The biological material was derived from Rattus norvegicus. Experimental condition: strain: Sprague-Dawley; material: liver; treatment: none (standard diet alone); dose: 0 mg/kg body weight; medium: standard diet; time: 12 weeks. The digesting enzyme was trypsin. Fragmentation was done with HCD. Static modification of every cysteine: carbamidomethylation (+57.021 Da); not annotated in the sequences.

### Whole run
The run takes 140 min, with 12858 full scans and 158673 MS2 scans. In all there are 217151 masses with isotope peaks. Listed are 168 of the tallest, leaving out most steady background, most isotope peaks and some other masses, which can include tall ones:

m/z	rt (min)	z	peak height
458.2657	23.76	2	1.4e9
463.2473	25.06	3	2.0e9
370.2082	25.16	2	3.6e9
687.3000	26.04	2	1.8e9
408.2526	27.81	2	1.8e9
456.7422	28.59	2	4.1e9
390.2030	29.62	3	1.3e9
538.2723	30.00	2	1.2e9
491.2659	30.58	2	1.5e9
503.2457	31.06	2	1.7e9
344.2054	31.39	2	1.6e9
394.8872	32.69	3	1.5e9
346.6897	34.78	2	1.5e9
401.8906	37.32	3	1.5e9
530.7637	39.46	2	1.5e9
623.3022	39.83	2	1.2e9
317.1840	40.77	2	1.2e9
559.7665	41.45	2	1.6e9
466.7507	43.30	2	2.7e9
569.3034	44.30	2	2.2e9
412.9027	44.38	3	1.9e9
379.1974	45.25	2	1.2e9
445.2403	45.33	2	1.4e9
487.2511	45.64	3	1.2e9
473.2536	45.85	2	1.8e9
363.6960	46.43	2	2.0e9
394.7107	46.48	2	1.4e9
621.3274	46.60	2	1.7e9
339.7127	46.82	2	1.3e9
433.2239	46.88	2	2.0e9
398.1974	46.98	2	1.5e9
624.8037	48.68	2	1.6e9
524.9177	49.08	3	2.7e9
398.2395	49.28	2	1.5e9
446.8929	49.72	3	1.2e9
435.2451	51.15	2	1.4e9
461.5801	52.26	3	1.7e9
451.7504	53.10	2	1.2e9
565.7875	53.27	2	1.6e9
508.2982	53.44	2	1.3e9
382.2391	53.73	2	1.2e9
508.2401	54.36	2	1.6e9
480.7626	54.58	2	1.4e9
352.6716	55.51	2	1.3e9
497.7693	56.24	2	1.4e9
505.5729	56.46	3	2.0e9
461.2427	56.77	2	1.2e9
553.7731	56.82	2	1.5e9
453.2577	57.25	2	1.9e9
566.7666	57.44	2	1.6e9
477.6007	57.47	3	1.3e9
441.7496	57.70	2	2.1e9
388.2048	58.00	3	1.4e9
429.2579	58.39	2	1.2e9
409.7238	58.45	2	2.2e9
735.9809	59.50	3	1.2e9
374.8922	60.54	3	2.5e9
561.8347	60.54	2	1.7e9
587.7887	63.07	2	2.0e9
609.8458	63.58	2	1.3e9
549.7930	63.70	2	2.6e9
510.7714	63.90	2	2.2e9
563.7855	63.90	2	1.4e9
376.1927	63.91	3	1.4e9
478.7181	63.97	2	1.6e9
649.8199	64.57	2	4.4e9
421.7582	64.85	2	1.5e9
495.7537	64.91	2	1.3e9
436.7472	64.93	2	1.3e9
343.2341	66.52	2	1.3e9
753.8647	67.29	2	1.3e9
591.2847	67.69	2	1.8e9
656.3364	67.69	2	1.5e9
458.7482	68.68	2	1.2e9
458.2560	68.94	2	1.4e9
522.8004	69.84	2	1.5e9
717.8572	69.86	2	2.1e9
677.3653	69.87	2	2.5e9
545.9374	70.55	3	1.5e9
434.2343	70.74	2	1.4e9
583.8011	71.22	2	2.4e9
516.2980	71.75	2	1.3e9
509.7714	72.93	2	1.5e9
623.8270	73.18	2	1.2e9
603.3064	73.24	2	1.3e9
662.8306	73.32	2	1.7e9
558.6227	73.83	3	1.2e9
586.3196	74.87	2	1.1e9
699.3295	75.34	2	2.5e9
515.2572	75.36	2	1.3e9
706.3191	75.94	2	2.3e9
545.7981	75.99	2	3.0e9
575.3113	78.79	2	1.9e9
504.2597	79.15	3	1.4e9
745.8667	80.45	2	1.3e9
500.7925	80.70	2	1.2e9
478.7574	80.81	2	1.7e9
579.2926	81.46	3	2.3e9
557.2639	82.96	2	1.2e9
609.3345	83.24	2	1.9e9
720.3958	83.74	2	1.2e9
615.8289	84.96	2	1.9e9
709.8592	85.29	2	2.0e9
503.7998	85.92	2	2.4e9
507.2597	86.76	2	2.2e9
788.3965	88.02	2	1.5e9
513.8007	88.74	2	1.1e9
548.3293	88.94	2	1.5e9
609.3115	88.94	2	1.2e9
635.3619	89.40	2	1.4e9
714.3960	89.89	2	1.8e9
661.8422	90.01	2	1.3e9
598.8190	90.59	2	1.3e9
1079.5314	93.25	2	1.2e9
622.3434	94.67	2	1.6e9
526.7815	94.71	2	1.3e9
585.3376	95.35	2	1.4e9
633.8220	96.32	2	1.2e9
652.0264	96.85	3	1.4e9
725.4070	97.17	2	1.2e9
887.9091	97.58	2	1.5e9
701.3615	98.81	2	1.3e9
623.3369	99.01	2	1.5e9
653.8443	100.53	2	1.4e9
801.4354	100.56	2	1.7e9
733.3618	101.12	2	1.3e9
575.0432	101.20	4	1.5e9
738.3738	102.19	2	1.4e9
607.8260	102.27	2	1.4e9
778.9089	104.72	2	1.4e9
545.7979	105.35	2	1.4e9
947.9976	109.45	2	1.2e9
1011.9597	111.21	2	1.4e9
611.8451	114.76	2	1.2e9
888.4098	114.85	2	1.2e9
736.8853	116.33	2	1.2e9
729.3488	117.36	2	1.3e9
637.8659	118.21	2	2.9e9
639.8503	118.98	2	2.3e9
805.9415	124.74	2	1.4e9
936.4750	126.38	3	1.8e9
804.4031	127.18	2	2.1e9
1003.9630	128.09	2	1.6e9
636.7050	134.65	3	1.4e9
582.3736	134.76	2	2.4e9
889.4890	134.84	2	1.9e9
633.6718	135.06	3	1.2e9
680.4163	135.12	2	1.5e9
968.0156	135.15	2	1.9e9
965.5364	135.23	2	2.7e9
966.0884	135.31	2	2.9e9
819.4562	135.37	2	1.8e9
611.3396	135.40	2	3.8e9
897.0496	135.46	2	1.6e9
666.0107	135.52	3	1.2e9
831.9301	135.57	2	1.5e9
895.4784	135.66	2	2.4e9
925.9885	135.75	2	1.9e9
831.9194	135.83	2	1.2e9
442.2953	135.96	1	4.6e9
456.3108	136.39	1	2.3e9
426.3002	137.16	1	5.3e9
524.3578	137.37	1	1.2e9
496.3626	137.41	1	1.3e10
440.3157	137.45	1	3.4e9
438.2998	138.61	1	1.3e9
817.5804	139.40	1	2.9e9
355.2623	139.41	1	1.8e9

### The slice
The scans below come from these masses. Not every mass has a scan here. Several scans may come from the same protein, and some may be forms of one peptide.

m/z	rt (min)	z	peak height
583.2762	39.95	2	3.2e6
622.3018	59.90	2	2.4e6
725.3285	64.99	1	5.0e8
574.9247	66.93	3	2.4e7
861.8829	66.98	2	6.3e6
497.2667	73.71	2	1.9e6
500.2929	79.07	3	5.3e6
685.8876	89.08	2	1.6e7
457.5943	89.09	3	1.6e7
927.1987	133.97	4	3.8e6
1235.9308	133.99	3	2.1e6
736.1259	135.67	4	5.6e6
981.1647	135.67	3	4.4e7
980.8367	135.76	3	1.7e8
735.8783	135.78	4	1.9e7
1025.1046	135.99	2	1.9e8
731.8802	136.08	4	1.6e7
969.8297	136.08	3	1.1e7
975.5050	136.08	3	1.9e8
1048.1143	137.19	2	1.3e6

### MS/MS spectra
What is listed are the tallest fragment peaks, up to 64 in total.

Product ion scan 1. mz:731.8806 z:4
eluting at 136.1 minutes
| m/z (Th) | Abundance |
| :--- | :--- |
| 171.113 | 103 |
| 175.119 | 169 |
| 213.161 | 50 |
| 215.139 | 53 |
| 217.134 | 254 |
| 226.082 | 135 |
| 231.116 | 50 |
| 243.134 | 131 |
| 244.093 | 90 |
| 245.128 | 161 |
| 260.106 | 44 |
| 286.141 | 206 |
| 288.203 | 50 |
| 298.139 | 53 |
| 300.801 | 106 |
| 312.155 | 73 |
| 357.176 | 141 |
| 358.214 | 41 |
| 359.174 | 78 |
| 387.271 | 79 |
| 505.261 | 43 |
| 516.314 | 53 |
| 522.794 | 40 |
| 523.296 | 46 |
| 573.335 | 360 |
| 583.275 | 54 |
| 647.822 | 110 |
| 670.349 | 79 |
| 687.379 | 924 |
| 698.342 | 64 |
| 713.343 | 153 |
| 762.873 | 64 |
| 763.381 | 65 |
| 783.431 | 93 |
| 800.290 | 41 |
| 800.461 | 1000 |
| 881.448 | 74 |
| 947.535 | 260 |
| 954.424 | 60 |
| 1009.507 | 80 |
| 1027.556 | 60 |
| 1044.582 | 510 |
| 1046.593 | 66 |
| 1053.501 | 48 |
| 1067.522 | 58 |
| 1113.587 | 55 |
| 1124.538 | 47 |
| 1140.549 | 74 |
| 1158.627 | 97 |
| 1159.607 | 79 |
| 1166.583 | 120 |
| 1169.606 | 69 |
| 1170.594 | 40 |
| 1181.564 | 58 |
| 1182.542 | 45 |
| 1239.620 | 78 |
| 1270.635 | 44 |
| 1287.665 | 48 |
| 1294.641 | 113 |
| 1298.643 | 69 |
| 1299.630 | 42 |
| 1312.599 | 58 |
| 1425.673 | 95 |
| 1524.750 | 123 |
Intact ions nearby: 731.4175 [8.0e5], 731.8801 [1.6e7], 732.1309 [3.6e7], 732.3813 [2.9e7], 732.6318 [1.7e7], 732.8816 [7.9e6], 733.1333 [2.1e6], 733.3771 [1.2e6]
Sequence: LGDPAEYAHLVQMVIENPFLNGEVIR 99%
From: 3-hydroxyacyl-CoA dehydrogenase type-2 (Hsd17b10, O70351)
Fragment ions:
171.11 b2
175.12 y1
213.16 LV internal
215.14 IE-CO internal
217.13 PF-CO internal
226.08 EN-H2O internal
231.12 MV internal
243.13 IE internal
244.09 EN internal
245.13 PF internal
260.11 QM internal
286.14 b3
288.20 y2
298.14 PAE internal
357.18 IEN internal
358.21 PFL internal
359.17 VQM internal
387.27 y3
516.31 y4
522.79 y9 2+
523.30 y9 2+ isotope
573.34 y5
583.28 b6
647.82 b12 2+
670.35 y6-NH3
687.38 y6
713.34 b13 2+
762.87 b14 2+
763.38 b14 2+ isotope
783.43 y7-NH3
800.46 y7
947.54 y8
954.42 b9
1027.56 y9-NH3
1044.58 y9
1067.52 b10
1158.63 y10
1166.58 b11
1270.64 y11-NH3
1287.67 y11
1294.64 b12
1425.67 b13
1524.75 b14

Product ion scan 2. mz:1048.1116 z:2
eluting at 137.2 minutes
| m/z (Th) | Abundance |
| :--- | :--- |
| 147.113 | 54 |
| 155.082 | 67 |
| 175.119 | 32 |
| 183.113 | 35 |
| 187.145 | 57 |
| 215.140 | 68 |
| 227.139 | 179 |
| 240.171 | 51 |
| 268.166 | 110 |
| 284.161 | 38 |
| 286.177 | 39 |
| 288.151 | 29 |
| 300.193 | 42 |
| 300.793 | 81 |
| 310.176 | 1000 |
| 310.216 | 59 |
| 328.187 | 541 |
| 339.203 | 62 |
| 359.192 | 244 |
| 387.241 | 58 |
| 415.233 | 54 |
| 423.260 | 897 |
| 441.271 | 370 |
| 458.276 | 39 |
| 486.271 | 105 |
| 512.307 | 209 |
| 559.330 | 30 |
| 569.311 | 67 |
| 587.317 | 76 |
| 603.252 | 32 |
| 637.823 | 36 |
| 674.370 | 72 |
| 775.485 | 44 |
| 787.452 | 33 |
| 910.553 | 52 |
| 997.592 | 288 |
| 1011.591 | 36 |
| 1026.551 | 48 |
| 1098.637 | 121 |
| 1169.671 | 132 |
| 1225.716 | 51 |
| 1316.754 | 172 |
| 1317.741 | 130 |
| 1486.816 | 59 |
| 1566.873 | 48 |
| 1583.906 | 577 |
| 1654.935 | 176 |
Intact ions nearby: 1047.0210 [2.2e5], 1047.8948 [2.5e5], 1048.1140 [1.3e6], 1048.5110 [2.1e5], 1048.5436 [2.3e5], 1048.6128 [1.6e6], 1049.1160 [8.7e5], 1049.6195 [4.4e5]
Sequence: [+27.9949]-VVTIAPGLFATPLLTTLPDK 90%
From: 3-hydroxyacyl-CoA dehydrogenase type-2 (Hsd17b10, O70351)
Fragment ions:
147.11 y1
155.08 PG internal
187.15 TI-CO internal
215.14 TI internal
227.14 b2
268.17 PGL internal
286.18 TIA internal
300.19 a3
310.18 b3-H2O
328.19 b3
339.20 IAPG internal
359.19 y3
415.23 PGLF internal
423.26 b4-H2O
441.27 b4
486.27 PGLFA internal
512.31 b5
587.32 PGLFAT internal
674.37 y6
787.45 y7
997.59 y9
1169.67 y11
1316.75 y12
1566.87 y15-NH3
1583.91 y15
1654.94 y16

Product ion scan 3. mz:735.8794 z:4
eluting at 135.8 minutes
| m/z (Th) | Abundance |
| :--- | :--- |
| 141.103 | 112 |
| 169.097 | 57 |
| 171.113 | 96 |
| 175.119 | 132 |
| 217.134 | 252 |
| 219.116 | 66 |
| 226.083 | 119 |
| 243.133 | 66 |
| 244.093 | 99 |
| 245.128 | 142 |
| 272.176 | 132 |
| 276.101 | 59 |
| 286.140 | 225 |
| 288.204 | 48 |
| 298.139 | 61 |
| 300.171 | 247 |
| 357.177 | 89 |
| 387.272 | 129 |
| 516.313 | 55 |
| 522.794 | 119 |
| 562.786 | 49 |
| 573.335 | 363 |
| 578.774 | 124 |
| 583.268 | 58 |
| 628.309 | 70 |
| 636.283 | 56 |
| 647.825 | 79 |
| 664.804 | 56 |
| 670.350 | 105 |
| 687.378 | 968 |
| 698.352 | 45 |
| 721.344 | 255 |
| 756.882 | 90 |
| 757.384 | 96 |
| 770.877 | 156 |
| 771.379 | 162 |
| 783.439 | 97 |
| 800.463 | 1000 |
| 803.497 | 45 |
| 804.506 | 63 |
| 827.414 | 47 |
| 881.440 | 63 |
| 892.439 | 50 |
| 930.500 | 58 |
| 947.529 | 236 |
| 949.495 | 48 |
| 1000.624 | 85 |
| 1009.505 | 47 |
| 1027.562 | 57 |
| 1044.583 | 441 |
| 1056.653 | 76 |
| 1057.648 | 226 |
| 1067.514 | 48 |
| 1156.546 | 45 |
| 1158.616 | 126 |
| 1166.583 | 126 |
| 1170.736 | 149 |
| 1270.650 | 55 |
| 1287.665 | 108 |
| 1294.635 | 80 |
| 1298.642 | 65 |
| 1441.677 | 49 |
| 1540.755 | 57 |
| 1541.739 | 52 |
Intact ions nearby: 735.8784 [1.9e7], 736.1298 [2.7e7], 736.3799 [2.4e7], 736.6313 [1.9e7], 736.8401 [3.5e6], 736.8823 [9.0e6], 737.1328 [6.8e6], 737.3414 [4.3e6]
Relative to scan 1, the neutral mass is about 16.00 Da heavier. The peaks in common include that scan's y5, y6, y7, y8, y9, y9 2+, y10 and y11. Shifted by that mass, divided by the ion's charge: that scan's b13 to 1441.68, b13 2+ to 721.34, b14 to 1540.76, b14 2+ to 770.88.
Sequence: LGDPAEYAHLVQM[+15.9949]VIENPFLNGEVIR 99%
From: 3-hydroxyacyl-CoA dehydrogenase type-2 (Hsd17b10, O70351)
Fragment ions:
141.10 PA-CO internal
169.10 PA internal
171.11 b2
175.12 y1
217.13 PF-CO internal
226.08 EN-H2O internal
243.13 IE internal
244.09 EN internal
245.13 PF internal
276.10 QM[+15.9949] internal
286.14 b3
288.20 y2
298.14 PAE internal
357.18 IEN internal
387.27 y3
516.31 y4
522.79 y9 2+
573.34 y5
583.27 b6
647.83 b12 2+
670.35 y6-NH3
687.38 y6
721.34 b13 2+
770.88 b14 2+
771.38 b14 2+ isotope
783.44 y7-NH3
800.46 y7
827.41 b15 2+
930.50 y8-NH3
947.53 y8
1027.56 y9-NH3
1044.58 y9
1067.51 b10
1158.62 y10
1166.58 b11
1270.65 y11-NH3
1287.67 y11
1294.64 b12
1441.68 b13
1540.76 b14

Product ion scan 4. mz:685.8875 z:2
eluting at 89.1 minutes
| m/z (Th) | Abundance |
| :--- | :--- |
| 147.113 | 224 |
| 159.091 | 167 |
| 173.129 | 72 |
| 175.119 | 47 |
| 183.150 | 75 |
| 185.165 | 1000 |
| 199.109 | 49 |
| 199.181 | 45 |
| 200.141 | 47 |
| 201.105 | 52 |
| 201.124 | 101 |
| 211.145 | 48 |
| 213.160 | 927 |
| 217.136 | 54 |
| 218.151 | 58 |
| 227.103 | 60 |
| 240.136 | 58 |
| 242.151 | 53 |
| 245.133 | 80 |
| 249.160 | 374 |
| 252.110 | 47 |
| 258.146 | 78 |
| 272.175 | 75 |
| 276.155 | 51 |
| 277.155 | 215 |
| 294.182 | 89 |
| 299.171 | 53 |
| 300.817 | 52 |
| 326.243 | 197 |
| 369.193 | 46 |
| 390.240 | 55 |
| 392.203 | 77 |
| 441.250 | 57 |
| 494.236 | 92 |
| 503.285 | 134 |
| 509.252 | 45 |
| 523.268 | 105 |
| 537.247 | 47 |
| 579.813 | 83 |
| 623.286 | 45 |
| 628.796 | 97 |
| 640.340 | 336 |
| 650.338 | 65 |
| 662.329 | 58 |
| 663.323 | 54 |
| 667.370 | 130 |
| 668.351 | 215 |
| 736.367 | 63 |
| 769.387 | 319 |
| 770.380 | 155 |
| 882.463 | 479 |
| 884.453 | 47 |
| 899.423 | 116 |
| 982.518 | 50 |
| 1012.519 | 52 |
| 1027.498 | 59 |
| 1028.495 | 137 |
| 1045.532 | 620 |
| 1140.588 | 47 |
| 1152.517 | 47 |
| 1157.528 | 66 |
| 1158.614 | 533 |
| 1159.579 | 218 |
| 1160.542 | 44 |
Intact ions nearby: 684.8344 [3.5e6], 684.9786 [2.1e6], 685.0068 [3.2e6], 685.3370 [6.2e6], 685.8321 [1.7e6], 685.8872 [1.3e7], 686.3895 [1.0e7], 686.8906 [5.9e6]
Sequence: LVIYLEHNLEK 99%
From: Prosaposin (Psap, P10960)
Fragment ions:
147.11 y1
185.17 a2
213.16 b2
249.16 IY-CO internal
252.11 HN internal
258.15 y2-H2O
276.16 y2
277.16 IY internal
326.24 b3
390.24 IYL internal
494.24 LEHN internal
503.29 y4
523.27 y8 2+
579.81 y9 2+
640.34 y5
769.39 y6
882.46 y7
1028.50 y8-NH3
1045.53 y8
1158.61 y9

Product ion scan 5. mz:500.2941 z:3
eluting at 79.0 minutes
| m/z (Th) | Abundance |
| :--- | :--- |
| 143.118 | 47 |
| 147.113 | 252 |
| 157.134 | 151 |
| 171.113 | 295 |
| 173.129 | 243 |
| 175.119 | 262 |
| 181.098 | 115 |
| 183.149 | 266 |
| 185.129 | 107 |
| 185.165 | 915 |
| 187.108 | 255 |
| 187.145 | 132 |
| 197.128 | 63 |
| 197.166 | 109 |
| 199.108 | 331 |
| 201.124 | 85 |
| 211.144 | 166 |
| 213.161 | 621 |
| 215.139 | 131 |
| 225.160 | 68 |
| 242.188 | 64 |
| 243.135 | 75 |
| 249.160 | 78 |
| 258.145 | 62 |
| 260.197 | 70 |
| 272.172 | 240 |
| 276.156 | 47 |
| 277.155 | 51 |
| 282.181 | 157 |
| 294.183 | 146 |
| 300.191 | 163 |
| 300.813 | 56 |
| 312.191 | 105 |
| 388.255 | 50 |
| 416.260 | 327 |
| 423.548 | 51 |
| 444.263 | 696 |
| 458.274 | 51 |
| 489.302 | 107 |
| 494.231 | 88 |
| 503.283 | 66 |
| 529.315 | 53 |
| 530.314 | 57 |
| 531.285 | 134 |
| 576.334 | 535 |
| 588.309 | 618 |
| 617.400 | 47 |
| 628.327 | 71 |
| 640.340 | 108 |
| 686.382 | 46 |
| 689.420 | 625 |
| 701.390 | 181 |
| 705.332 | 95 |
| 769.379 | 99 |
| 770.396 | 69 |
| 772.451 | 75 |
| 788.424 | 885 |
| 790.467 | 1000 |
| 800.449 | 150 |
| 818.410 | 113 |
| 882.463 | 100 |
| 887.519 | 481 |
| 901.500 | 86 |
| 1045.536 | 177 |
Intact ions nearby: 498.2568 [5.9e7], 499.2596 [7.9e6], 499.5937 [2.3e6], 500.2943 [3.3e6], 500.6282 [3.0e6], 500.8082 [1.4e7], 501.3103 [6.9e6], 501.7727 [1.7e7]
Against scan 4, this peptide measures about 128.10 Da heavier. Recurring here: that scan's y1, y2, y4, y5, y6, y7 and y8.
Sequence: KLVIYLEHNLEK 90%
From: Prosaposin (Psap, P10960)
Fragment ions:
147.11 y1
225.16 b2-NH3
242.19 b2
258.15 y2-H2O
276.16 y2
503.28 y4
617.40 b5
640.34 y5
769.38 y6
882.46 y7
1045.54 y8

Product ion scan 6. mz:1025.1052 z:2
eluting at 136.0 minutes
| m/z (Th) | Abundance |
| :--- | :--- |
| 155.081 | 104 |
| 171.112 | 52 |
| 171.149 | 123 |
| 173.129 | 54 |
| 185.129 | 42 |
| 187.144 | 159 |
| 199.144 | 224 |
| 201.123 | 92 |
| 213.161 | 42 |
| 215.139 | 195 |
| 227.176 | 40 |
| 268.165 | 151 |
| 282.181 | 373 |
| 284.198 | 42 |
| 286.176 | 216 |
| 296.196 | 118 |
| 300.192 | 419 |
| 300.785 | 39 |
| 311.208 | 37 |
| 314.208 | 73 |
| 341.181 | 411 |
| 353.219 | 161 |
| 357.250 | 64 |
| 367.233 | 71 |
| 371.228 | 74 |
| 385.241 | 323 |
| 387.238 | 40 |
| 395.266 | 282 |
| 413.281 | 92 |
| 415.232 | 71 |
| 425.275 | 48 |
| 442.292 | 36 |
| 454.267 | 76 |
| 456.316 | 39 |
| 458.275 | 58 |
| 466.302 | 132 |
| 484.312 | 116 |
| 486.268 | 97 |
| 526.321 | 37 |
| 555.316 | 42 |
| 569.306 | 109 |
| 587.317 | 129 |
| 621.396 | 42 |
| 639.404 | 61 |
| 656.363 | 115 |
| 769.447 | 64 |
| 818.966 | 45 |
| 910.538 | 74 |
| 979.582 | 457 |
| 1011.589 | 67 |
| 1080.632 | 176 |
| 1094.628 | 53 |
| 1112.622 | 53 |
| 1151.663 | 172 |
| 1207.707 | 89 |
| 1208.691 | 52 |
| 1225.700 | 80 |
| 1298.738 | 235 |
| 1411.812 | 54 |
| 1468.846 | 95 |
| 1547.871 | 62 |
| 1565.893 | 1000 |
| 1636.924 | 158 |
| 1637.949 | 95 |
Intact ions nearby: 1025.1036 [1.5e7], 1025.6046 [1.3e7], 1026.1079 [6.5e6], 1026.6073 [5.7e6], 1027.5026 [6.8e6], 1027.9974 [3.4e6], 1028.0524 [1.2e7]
Sequence: VVTIAPGLFATPLLTTLPD[-18.0106]K 90%
From: 3-hydroxyacyl-CoA dehydrogenase type-2 (Hsd17b10, O70351)
Fragment ions:
155.08 PG internal
171.11 GL internal
171.15 a2
173.13 VT-CO internal
185.13 IA internal
187.14 TI-CO internal
199.14 b2
201.12 VT internal
215.14 TI internal
227.18 LL internal
268.17 PGL internal
282.18 b3-H2O
286.18 TIA internal
296.20 VTI-H2O internal
300.19 b3
314.21 VTI internal
341.18 y3
385.24 VTIA internal
395.27 b4-H2O
413.28 b4
415.23 PGLF internal
425.28 TPLL internal
454.27 y4
456.32 a5
466.30 b5-H2O
484.31 b5
486.27 PGLFA internal
526.32 PLLTT internal
555.32 y5
587.32 PGLFAT internal
639.40 PLLTTL internal
656.36 y6
769.45 y7
818.97 y16 2+
979.58 y9
1080.63 y10
1151.66 y11
1298.74 y12
1411.81 y13
1468.85 y14
1547.87 y15-H2O
1565.89 y15
1636.92 y16

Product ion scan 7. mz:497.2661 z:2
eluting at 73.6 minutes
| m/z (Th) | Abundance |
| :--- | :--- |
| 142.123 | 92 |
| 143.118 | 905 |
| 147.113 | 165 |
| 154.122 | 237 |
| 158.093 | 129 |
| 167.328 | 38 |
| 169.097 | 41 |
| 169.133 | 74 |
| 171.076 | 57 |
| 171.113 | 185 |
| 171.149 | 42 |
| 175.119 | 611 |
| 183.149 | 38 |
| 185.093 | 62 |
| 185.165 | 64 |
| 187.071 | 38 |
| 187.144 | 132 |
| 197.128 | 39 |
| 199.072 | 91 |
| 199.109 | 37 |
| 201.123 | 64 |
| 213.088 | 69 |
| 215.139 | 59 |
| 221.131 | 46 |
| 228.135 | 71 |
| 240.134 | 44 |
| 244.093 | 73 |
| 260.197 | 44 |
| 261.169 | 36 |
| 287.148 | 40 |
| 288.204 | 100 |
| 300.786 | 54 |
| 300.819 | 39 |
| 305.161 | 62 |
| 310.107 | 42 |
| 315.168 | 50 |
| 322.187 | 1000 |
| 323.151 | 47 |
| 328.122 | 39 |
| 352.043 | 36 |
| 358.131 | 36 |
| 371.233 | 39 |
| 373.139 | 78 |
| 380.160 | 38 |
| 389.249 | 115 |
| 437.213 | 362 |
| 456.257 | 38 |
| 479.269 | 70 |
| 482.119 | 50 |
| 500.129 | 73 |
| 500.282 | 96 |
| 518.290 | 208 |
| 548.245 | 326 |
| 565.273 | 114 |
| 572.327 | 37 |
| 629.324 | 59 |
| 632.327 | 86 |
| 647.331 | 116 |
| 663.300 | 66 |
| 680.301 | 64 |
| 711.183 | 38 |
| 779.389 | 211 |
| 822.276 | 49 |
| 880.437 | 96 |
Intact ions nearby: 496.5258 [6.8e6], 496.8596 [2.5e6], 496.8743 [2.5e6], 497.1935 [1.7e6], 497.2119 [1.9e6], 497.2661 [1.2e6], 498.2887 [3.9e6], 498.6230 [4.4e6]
Sequence: LTFNEEIK 90%
From: Mixed lineage kinase domain-like protein (Mlkl, A6IZ87)
Fragment ions:
147.11 y1
187.14 a2
197.13 b2-H2O
215.14 b2
260.20 y2
371.23 y3-H2O
518.29 y4
632.33 y5
779.39 y6
880.44 y7

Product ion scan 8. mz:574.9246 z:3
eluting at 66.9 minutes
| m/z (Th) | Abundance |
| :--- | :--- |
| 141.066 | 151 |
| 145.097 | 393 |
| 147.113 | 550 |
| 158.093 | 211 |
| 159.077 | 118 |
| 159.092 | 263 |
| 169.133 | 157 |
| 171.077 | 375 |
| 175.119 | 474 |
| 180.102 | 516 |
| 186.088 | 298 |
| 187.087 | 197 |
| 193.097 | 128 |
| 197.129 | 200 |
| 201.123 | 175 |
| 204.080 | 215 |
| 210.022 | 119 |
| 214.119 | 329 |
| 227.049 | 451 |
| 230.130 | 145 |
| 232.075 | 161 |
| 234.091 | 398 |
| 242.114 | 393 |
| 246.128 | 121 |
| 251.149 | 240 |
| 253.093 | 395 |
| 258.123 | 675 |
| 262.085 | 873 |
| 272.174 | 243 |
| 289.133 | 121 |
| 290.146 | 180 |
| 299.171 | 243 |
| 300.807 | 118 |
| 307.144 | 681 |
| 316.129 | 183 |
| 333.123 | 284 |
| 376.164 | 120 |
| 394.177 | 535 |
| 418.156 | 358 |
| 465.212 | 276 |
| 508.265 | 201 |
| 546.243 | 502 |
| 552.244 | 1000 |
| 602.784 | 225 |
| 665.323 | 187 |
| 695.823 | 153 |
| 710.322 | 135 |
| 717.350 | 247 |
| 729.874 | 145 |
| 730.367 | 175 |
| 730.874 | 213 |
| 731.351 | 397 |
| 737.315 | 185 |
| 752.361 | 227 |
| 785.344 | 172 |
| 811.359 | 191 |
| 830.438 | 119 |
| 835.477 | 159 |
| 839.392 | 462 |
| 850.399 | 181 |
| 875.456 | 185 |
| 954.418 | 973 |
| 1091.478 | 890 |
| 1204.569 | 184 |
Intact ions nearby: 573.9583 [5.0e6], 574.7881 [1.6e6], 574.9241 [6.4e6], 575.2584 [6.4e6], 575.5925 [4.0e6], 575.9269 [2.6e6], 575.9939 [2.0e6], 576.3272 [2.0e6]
Sequence: TCAWIHDSSLSASCK 99%
From: Prosaposin (Psap, P10960)
Fragment ions:
141.07 SA-H2O internal
147.11 y1
159.08 SA internal
159.09 W immonium
201.12 SL internal
204.08 CA-CO internal
230.13 AW-CO internal
232.08 CA internal
234.09 a2
251.15 IH internal
253.09 HD internal
258.12 AW internal
262.09 b2
289.13 y2-H2O
307.14 y2
333.12 b3
376.16 y3-H2O
394.18 y3
418.16 CAW internal
465.21 y4
508.27 AWIH internal
546.24 y10 2+
552.24 y5
602.78 y11 2+
665.32 y6
695.82 y12 2+
752.36 y7
811.36 y14 2+
839.39 y8
954.42 y9
1091.48 y10
1204.57 y11

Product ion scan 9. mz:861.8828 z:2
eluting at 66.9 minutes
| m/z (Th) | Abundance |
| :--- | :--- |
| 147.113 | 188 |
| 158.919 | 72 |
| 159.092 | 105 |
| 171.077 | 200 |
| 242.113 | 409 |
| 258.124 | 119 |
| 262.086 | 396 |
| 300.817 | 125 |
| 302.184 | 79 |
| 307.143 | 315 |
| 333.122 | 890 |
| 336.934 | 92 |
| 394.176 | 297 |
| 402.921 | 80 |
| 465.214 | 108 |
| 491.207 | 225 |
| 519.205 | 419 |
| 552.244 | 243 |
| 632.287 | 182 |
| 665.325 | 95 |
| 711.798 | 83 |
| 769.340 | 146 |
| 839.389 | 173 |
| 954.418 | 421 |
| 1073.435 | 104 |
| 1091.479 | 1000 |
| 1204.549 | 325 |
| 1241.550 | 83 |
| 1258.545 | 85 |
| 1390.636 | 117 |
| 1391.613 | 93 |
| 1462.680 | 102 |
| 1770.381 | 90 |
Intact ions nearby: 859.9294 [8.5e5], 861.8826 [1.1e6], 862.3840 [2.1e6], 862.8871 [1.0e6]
Same neutral mass as scan 8, at another charge and at about the same time. Recurring here: that scan's y3, y4, y5, y6, y8, y9, y10 and y11.
Sequence: TCAWIHDSSLSASCK 99%
From: Prosaposin (Psap, P10960)
Fragment ions:
147.11 y1
159.09 W immonium
258.12 AW internal
262.09 b2
307.14 y2
333.12 b3
394.18 y3
465.21 y4
491.21 a4
519.21 b4
552.24 y5
632.29 b5
665.33 y6
769.34 b6
839.39 y8
954.42 y9
1091.48 y10
1204.55 y11
1258.55 b11
1390.64 y12

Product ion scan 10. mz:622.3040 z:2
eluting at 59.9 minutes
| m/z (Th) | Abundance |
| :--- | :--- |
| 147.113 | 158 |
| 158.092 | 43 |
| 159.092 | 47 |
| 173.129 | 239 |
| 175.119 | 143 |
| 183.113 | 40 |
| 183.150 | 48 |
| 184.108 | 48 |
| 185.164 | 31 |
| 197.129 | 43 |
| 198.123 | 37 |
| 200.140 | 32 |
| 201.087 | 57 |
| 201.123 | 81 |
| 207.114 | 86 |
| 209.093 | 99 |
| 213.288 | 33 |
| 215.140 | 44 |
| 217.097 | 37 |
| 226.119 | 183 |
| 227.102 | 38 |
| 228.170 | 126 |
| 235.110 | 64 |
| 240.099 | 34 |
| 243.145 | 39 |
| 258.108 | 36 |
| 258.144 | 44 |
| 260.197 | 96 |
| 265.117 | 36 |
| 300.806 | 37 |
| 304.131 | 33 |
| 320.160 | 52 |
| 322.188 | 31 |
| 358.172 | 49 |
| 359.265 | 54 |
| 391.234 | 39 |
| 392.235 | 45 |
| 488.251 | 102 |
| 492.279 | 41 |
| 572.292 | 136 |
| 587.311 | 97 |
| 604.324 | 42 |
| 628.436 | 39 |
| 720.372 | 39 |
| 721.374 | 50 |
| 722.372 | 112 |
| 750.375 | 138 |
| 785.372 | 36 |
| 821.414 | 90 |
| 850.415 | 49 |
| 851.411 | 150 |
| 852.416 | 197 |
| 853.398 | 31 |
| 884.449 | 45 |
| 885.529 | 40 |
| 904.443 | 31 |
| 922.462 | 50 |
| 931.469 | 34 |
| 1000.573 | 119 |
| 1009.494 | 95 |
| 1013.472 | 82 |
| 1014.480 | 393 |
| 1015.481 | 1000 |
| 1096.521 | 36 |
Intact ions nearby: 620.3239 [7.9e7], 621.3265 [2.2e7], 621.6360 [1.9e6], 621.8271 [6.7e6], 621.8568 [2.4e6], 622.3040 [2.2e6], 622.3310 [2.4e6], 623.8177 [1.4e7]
Sequence: FSSTAYVSPER 99%
From: Mixed lineage kinase domain-like protein (Mlkl, A6IZ87)
Fragment ions:
158.09 y1-NH3
175.12 y1
207.11 a2
217.10 b2-H2O
235.11 b2
304.13 b3-H2O
488.25 y4
587.31 y5
750.38 y6
821.41 y7
904.44 y8-H2O
922.46 y8
1009.49 y9
1096.52 y10

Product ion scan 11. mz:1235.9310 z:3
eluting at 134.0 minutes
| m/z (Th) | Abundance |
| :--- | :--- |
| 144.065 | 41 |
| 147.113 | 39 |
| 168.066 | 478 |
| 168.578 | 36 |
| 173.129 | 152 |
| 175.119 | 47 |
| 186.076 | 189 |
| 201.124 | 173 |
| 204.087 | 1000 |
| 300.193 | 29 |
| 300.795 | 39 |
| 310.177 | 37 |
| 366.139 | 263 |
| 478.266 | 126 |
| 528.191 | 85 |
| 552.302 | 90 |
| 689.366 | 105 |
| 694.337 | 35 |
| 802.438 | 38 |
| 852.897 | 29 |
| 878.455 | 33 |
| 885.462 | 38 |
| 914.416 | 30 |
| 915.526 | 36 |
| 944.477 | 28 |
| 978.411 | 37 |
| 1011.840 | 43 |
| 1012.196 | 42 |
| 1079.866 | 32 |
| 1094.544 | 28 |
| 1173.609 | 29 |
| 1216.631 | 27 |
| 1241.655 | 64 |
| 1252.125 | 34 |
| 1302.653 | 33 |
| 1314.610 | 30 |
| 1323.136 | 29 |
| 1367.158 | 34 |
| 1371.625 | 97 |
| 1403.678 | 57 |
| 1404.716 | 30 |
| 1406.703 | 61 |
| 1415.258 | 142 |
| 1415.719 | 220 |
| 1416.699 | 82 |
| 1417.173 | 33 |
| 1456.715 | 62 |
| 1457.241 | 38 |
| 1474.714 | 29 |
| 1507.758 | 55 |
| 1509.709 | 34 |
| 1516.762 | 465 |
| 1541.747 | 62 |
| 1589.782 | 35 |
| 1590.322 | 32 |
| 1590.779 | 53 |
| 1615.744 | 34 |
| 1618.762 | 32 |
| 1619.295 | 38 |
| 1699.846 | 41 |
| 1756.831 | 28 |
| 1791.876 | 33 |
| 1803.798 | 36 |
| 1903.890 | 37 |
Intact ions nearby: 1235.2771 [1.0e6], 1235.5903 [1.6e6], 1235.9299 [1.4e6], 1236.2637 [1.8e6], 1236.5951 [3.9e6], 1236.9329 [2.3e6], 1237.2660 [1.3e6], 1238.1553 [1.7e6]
Sequence: TVVTEAGNLLKDN[+876.3223]ATEEEILHYLEK 90%
From: Prosaposin (Psap, P10960)
Fragment ions:
144.07 HexNAc fragment
147.11 y1
168.07 HexNAc-2H2O
173.13 a2
186.08 HexNAc-H2O
201.12 b2
204.09 HexNAc
300.19 b3
366.14 HexHexNAc
528.19 Hex2HexNAc
552.30 y4
689.37 y5
802.44 y6
885.46 b9
915.53 y7
1173.61 y9
1241.66 b12
1302.65 y10
1403.68 y11
1456.72 y12-H2O
1474.71 y12
1516.76 Y1 2+
1589.78 Y1+Fuc 2+

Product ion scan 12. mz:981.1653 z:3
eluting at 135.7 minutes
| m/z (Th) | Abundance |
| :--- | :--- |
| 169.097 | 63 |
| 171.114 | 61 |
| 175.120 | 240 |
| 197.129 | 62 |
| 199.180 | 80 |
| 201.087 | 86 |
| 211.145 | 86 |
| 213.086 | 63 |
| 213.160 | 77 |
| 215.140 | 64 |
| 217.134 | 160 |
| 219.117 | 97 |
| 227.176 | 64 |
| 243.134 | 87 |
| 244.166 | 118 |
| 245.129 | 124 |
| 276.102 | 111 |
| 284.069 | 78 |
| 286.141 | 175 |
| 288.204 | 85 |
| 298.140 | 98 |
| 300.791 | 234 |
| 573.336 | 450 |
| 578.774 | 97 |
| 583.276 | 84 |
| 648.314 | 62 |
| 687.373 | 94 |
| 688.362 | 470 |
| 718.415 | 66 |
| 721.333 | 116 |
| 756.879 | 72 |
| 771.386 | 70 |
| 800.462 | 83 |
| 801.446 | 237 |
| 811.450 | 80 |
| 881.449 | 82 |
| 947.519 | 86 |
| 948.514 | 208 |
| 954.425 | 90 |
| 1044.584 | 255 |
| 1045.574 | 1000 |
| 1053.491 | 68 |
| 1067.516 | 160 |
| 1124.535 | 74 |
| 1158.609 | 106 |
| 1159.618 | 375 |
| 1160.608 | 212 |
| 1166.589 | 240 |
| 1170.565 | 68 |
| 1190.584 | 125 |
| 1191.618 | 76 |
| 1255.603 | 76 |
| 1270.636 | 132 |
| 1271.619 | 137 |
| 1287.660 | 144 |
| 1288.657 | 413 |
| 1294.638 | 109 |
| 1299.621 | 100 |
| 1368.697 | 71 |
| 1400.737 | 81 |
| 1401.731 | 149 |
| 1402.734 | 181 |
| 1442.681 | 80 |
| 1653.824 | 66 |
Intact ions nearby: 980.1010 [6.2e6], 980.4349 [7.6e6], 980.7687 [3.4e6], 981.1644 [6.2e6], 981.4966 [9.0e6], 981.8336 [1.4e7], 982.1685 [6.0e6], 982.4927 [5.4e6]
Against scan 3, the neutral mass is about 0.99 Da heavier. Shared peaks include scan 3's b6, b10, b11, b12, b13 2+, y1, y2 and y5. Moved by the same mass: that scan's y6 to 688.36, y7 to 801.45, y8 to 948.51, y9 to 1045.57, y10 to 1159.62.
Sequence: LGDPAEYAHLVQM[+15.9949]VIENPFLN[+0.9840]GEVIR 99%
From: 3-hydroxyacyl-CoA dehydrogenase type-2 (Hsd17b10, O70351)
Fragment ions:
169.10 PA internal
171.11 b2
175.12 y1
201.09 AE internal
213.09 DP internal
213.16 LV internal
215.14 IE-CO internal
217.13 PF-CO internal
243.13 IE internal
245.13 PF internal
276.10 QM[+15.9949] internal
286.14 b3
288.20 y2
298.14 PAE internal
573.34 y5
583.28 b6
688.36 y6
721.33 b13 2+
801.45 y7
948.51 y8
954.43 b9
1045.57 y9
1067.52 b10
1159.62 y10
1166.59 b11
1270.64 y11-H2O
1271.62 y11-NH3
1288.66 y11
1294.64 b12
1401.73 y12
1402.73 y12 isotope
1653.82 b15

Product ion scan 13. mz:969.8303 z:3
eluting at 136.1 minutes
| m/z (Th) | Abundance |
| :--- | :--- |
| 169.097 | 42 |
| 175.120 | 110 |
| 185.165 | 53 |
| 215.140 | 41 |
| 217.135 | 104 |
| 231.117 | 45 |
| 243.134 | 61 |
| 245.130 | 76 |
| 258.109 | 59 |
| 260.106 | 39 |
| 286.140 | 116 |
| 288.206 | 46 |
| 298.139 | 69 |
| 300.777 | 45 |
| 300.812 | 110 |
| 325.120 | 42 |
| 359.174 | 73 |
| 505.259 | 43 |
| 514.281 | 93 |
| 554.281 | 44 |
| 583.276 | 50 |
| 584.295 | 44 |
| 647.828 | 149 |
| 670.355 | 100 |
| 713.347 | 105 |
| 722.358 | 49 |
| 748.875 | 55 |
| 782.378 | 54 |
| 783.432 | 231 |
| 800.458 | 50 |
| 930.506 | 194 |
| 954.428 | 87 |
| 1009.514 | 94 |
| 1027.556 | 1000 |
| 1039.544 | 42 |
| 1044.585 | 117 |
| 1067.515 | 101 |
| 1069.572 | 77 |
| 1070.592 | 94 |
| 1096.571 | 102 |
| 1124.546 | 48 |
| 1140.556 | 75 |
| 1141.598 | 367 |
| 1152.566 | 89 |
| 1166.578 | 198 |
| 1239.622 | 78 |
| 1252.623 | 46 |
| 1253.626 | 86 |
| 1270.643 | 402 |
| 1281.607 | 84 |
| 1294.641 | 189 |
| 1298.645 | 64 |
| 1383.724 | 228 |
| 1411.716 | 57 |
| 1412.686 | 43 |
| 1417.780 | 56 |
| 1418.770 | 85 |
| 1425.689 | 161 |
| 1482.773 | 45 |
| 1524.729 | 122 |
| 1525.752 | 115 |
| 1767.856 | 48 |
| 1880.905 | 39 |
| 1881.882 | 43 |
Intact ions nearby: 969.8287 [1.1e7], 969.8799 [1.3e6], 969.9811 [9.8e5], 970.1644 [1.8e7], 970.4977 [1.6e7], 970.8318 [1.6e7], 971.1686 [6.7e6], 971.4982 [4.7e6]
Compared with scan 1, this peptide measures about 17.02 Da lighter. Recurring here: scan 1's b11, b12, b12 2+, b13, b13 2+, b14, y1 and y2. Moved by the same mass, divided by the ion's charge: scan 1's y6 to 670.36, y7 to 783.43, y8 to 930.51, y9 to 1027.56, y9 2+ to 514.28.
Sequence: LGDPAEYAHLVQMVIENPFLN[-17.0265]GEVIR 70%
From: 3-hydroxyacyl-CoA dehydrogenase type-2 (Hsd17b10, O70351), if the peptide is right
Fragment ions:
169.10 PA internal
175.12 y1
215.14 IE-CO internal
217.14 PF-CO internal
231.12 MV internal
243.13 IE internal
245.13 PF internal
260.11 QM internal
286.14 b3
288.21 y2
298.14 PAE internal
359.17 VQM internal
514.28 y9 2+
583.28 b6
647.83 b12 2+
670.36 y6
713.35 b13 2+
783.43 y7
930.51 y8
954.43 b9
1027.56 y9
1067.52 b10
1141.60 y10
1166.58 b11
1252.62 y11-H2O
1253.63 y11-NH3
1270.64 y11
1294.64 b12
1383.72 y12
1425.69 b13
1482.77 y13
1524.73 b14
1880.91 b17

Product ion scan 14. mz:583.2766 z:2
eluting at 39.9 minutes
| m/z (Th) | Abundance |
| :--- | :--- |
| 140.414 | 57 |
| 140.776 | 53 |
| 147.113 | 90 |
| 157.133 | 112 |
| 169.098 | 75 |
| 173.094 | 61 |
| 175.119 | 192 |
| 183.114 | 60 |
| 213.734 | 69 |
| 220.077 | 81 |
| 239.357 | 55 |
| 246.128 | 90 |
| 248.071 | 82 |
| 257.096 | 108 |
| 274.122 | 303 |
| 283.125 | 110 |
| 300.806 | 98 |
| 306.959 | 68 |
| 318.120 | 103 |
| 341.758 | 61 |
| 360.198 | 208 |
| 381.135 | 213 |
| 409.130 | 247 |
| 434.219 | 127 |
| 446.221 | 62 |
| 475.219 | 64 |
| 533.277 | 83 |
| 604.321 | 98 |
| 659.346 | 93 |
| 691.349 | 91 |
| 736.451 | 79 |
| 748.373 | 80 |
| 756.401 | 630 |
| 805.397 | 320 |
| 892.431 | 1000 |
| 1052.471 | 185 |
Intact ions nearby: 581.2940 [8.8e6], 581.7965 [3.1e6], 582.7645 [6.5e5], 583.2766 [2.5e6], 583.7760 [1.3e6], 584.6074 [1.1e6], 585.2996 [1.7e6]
Sequence: ICSGGSAVVCR 99%
From: Prosaposin (Psap, P10960)
Fragment ions:
175.12 y1
220.08 CS-CO internal
246.13 a2
248.07 CS internal
274.12 b2
318.12 y2-NH3
434.22 y3
533.28 y4
604.32 y5
691.35 y6
748.37 y7
805.40 y8
892.43 y9
1052.47 y10

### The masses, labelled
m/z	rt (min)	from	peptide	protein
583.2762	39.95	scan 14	ICSGGSAVVCR	Psap
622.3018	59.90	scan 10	FSSTAYVSPER	Mlkl
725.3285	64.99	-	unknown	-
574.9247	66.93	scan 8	TCAWIHDSSLSASCK	Psap
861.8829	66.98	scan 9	TCAWIHDSSLSASCK	Psap
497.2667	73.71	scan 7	LTFNEEIK	Mlkl
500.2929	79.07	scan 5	KLVIYLEHNLEK	Psap
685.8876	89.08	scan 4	LVIYLEHNLEK	Psap
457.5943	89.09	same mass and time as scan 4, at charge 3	LVIYLEHNLEK	Psap
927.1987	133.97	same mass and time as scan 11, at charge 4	TVVTEAGNLLKDN[+876.3223]ATEEEILHYLEK	Psap
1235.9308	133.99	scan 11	TVVTEAGNLLKDN[+876.3223]ATEEEILHYLEK	Psap
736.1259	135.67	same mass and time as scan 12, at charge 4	LGDPAEYAHLVQM[+15.9949]VIENPFLN[+0.9840]GEVIR	Hsd17b10
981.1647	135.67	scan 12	LGDPAEYAHLVQM[+15.9949]VIENPFLN[+0.9840]GEVIR	Hsd17b10
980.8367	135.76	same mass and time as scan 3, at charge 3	LGDPAEYAHLVQM[+15.9949]VIENPFLNGEVIR	Hsd17b10
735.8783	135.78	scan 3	LGDPAEYAHLVQM[+15.9949]VIENPFLNGEVIR	Hsd17b10
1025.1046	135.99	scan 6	VVTIAPGLFATPLLTTLPD[-18.0106]K	Hsd17b10
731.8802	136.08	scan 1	LGDPAEYAHLVQMVIENPFLNGEVIR	Hsd17b10
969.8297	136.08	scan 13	LGDPAEYAHLVQMVIENPFLN[-17.0265]GEVIR (uncertain)	Hsd17b10, if the peptide is right
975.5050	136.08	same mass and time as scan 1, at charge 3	LGDPAEYAHLVQMVIENPFLNGEVIR	Hsd17b10
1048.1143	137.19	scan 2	[+27.9949]-VVTIAPGLFATPLLTTLPDK	Hsd17b10

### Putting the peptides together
- Scans 1, 2, 3, 6 and 12: 2 peptides of 3-hydroxyacyl-CoA dehydrogenase type-2 (Hsd17b10, O70351). These scans cover residues 193-212 and 227-252 of its 261 residues. Scan 13 may belong here too.
- Scans 4, 5, 8, 9, 11 and 14: 5 peptides of Prosaposin (Psap, P10960). These scans cover residues 24-34, 68-107 and 444-455 of its 554 residues.
- Scans 7 and 10: 2 peptides of Mixed lineage kinase domain-like protein (Mlkl, A6IZ87). These scans cover residues 234-241 and 358-368 of its 464 residues.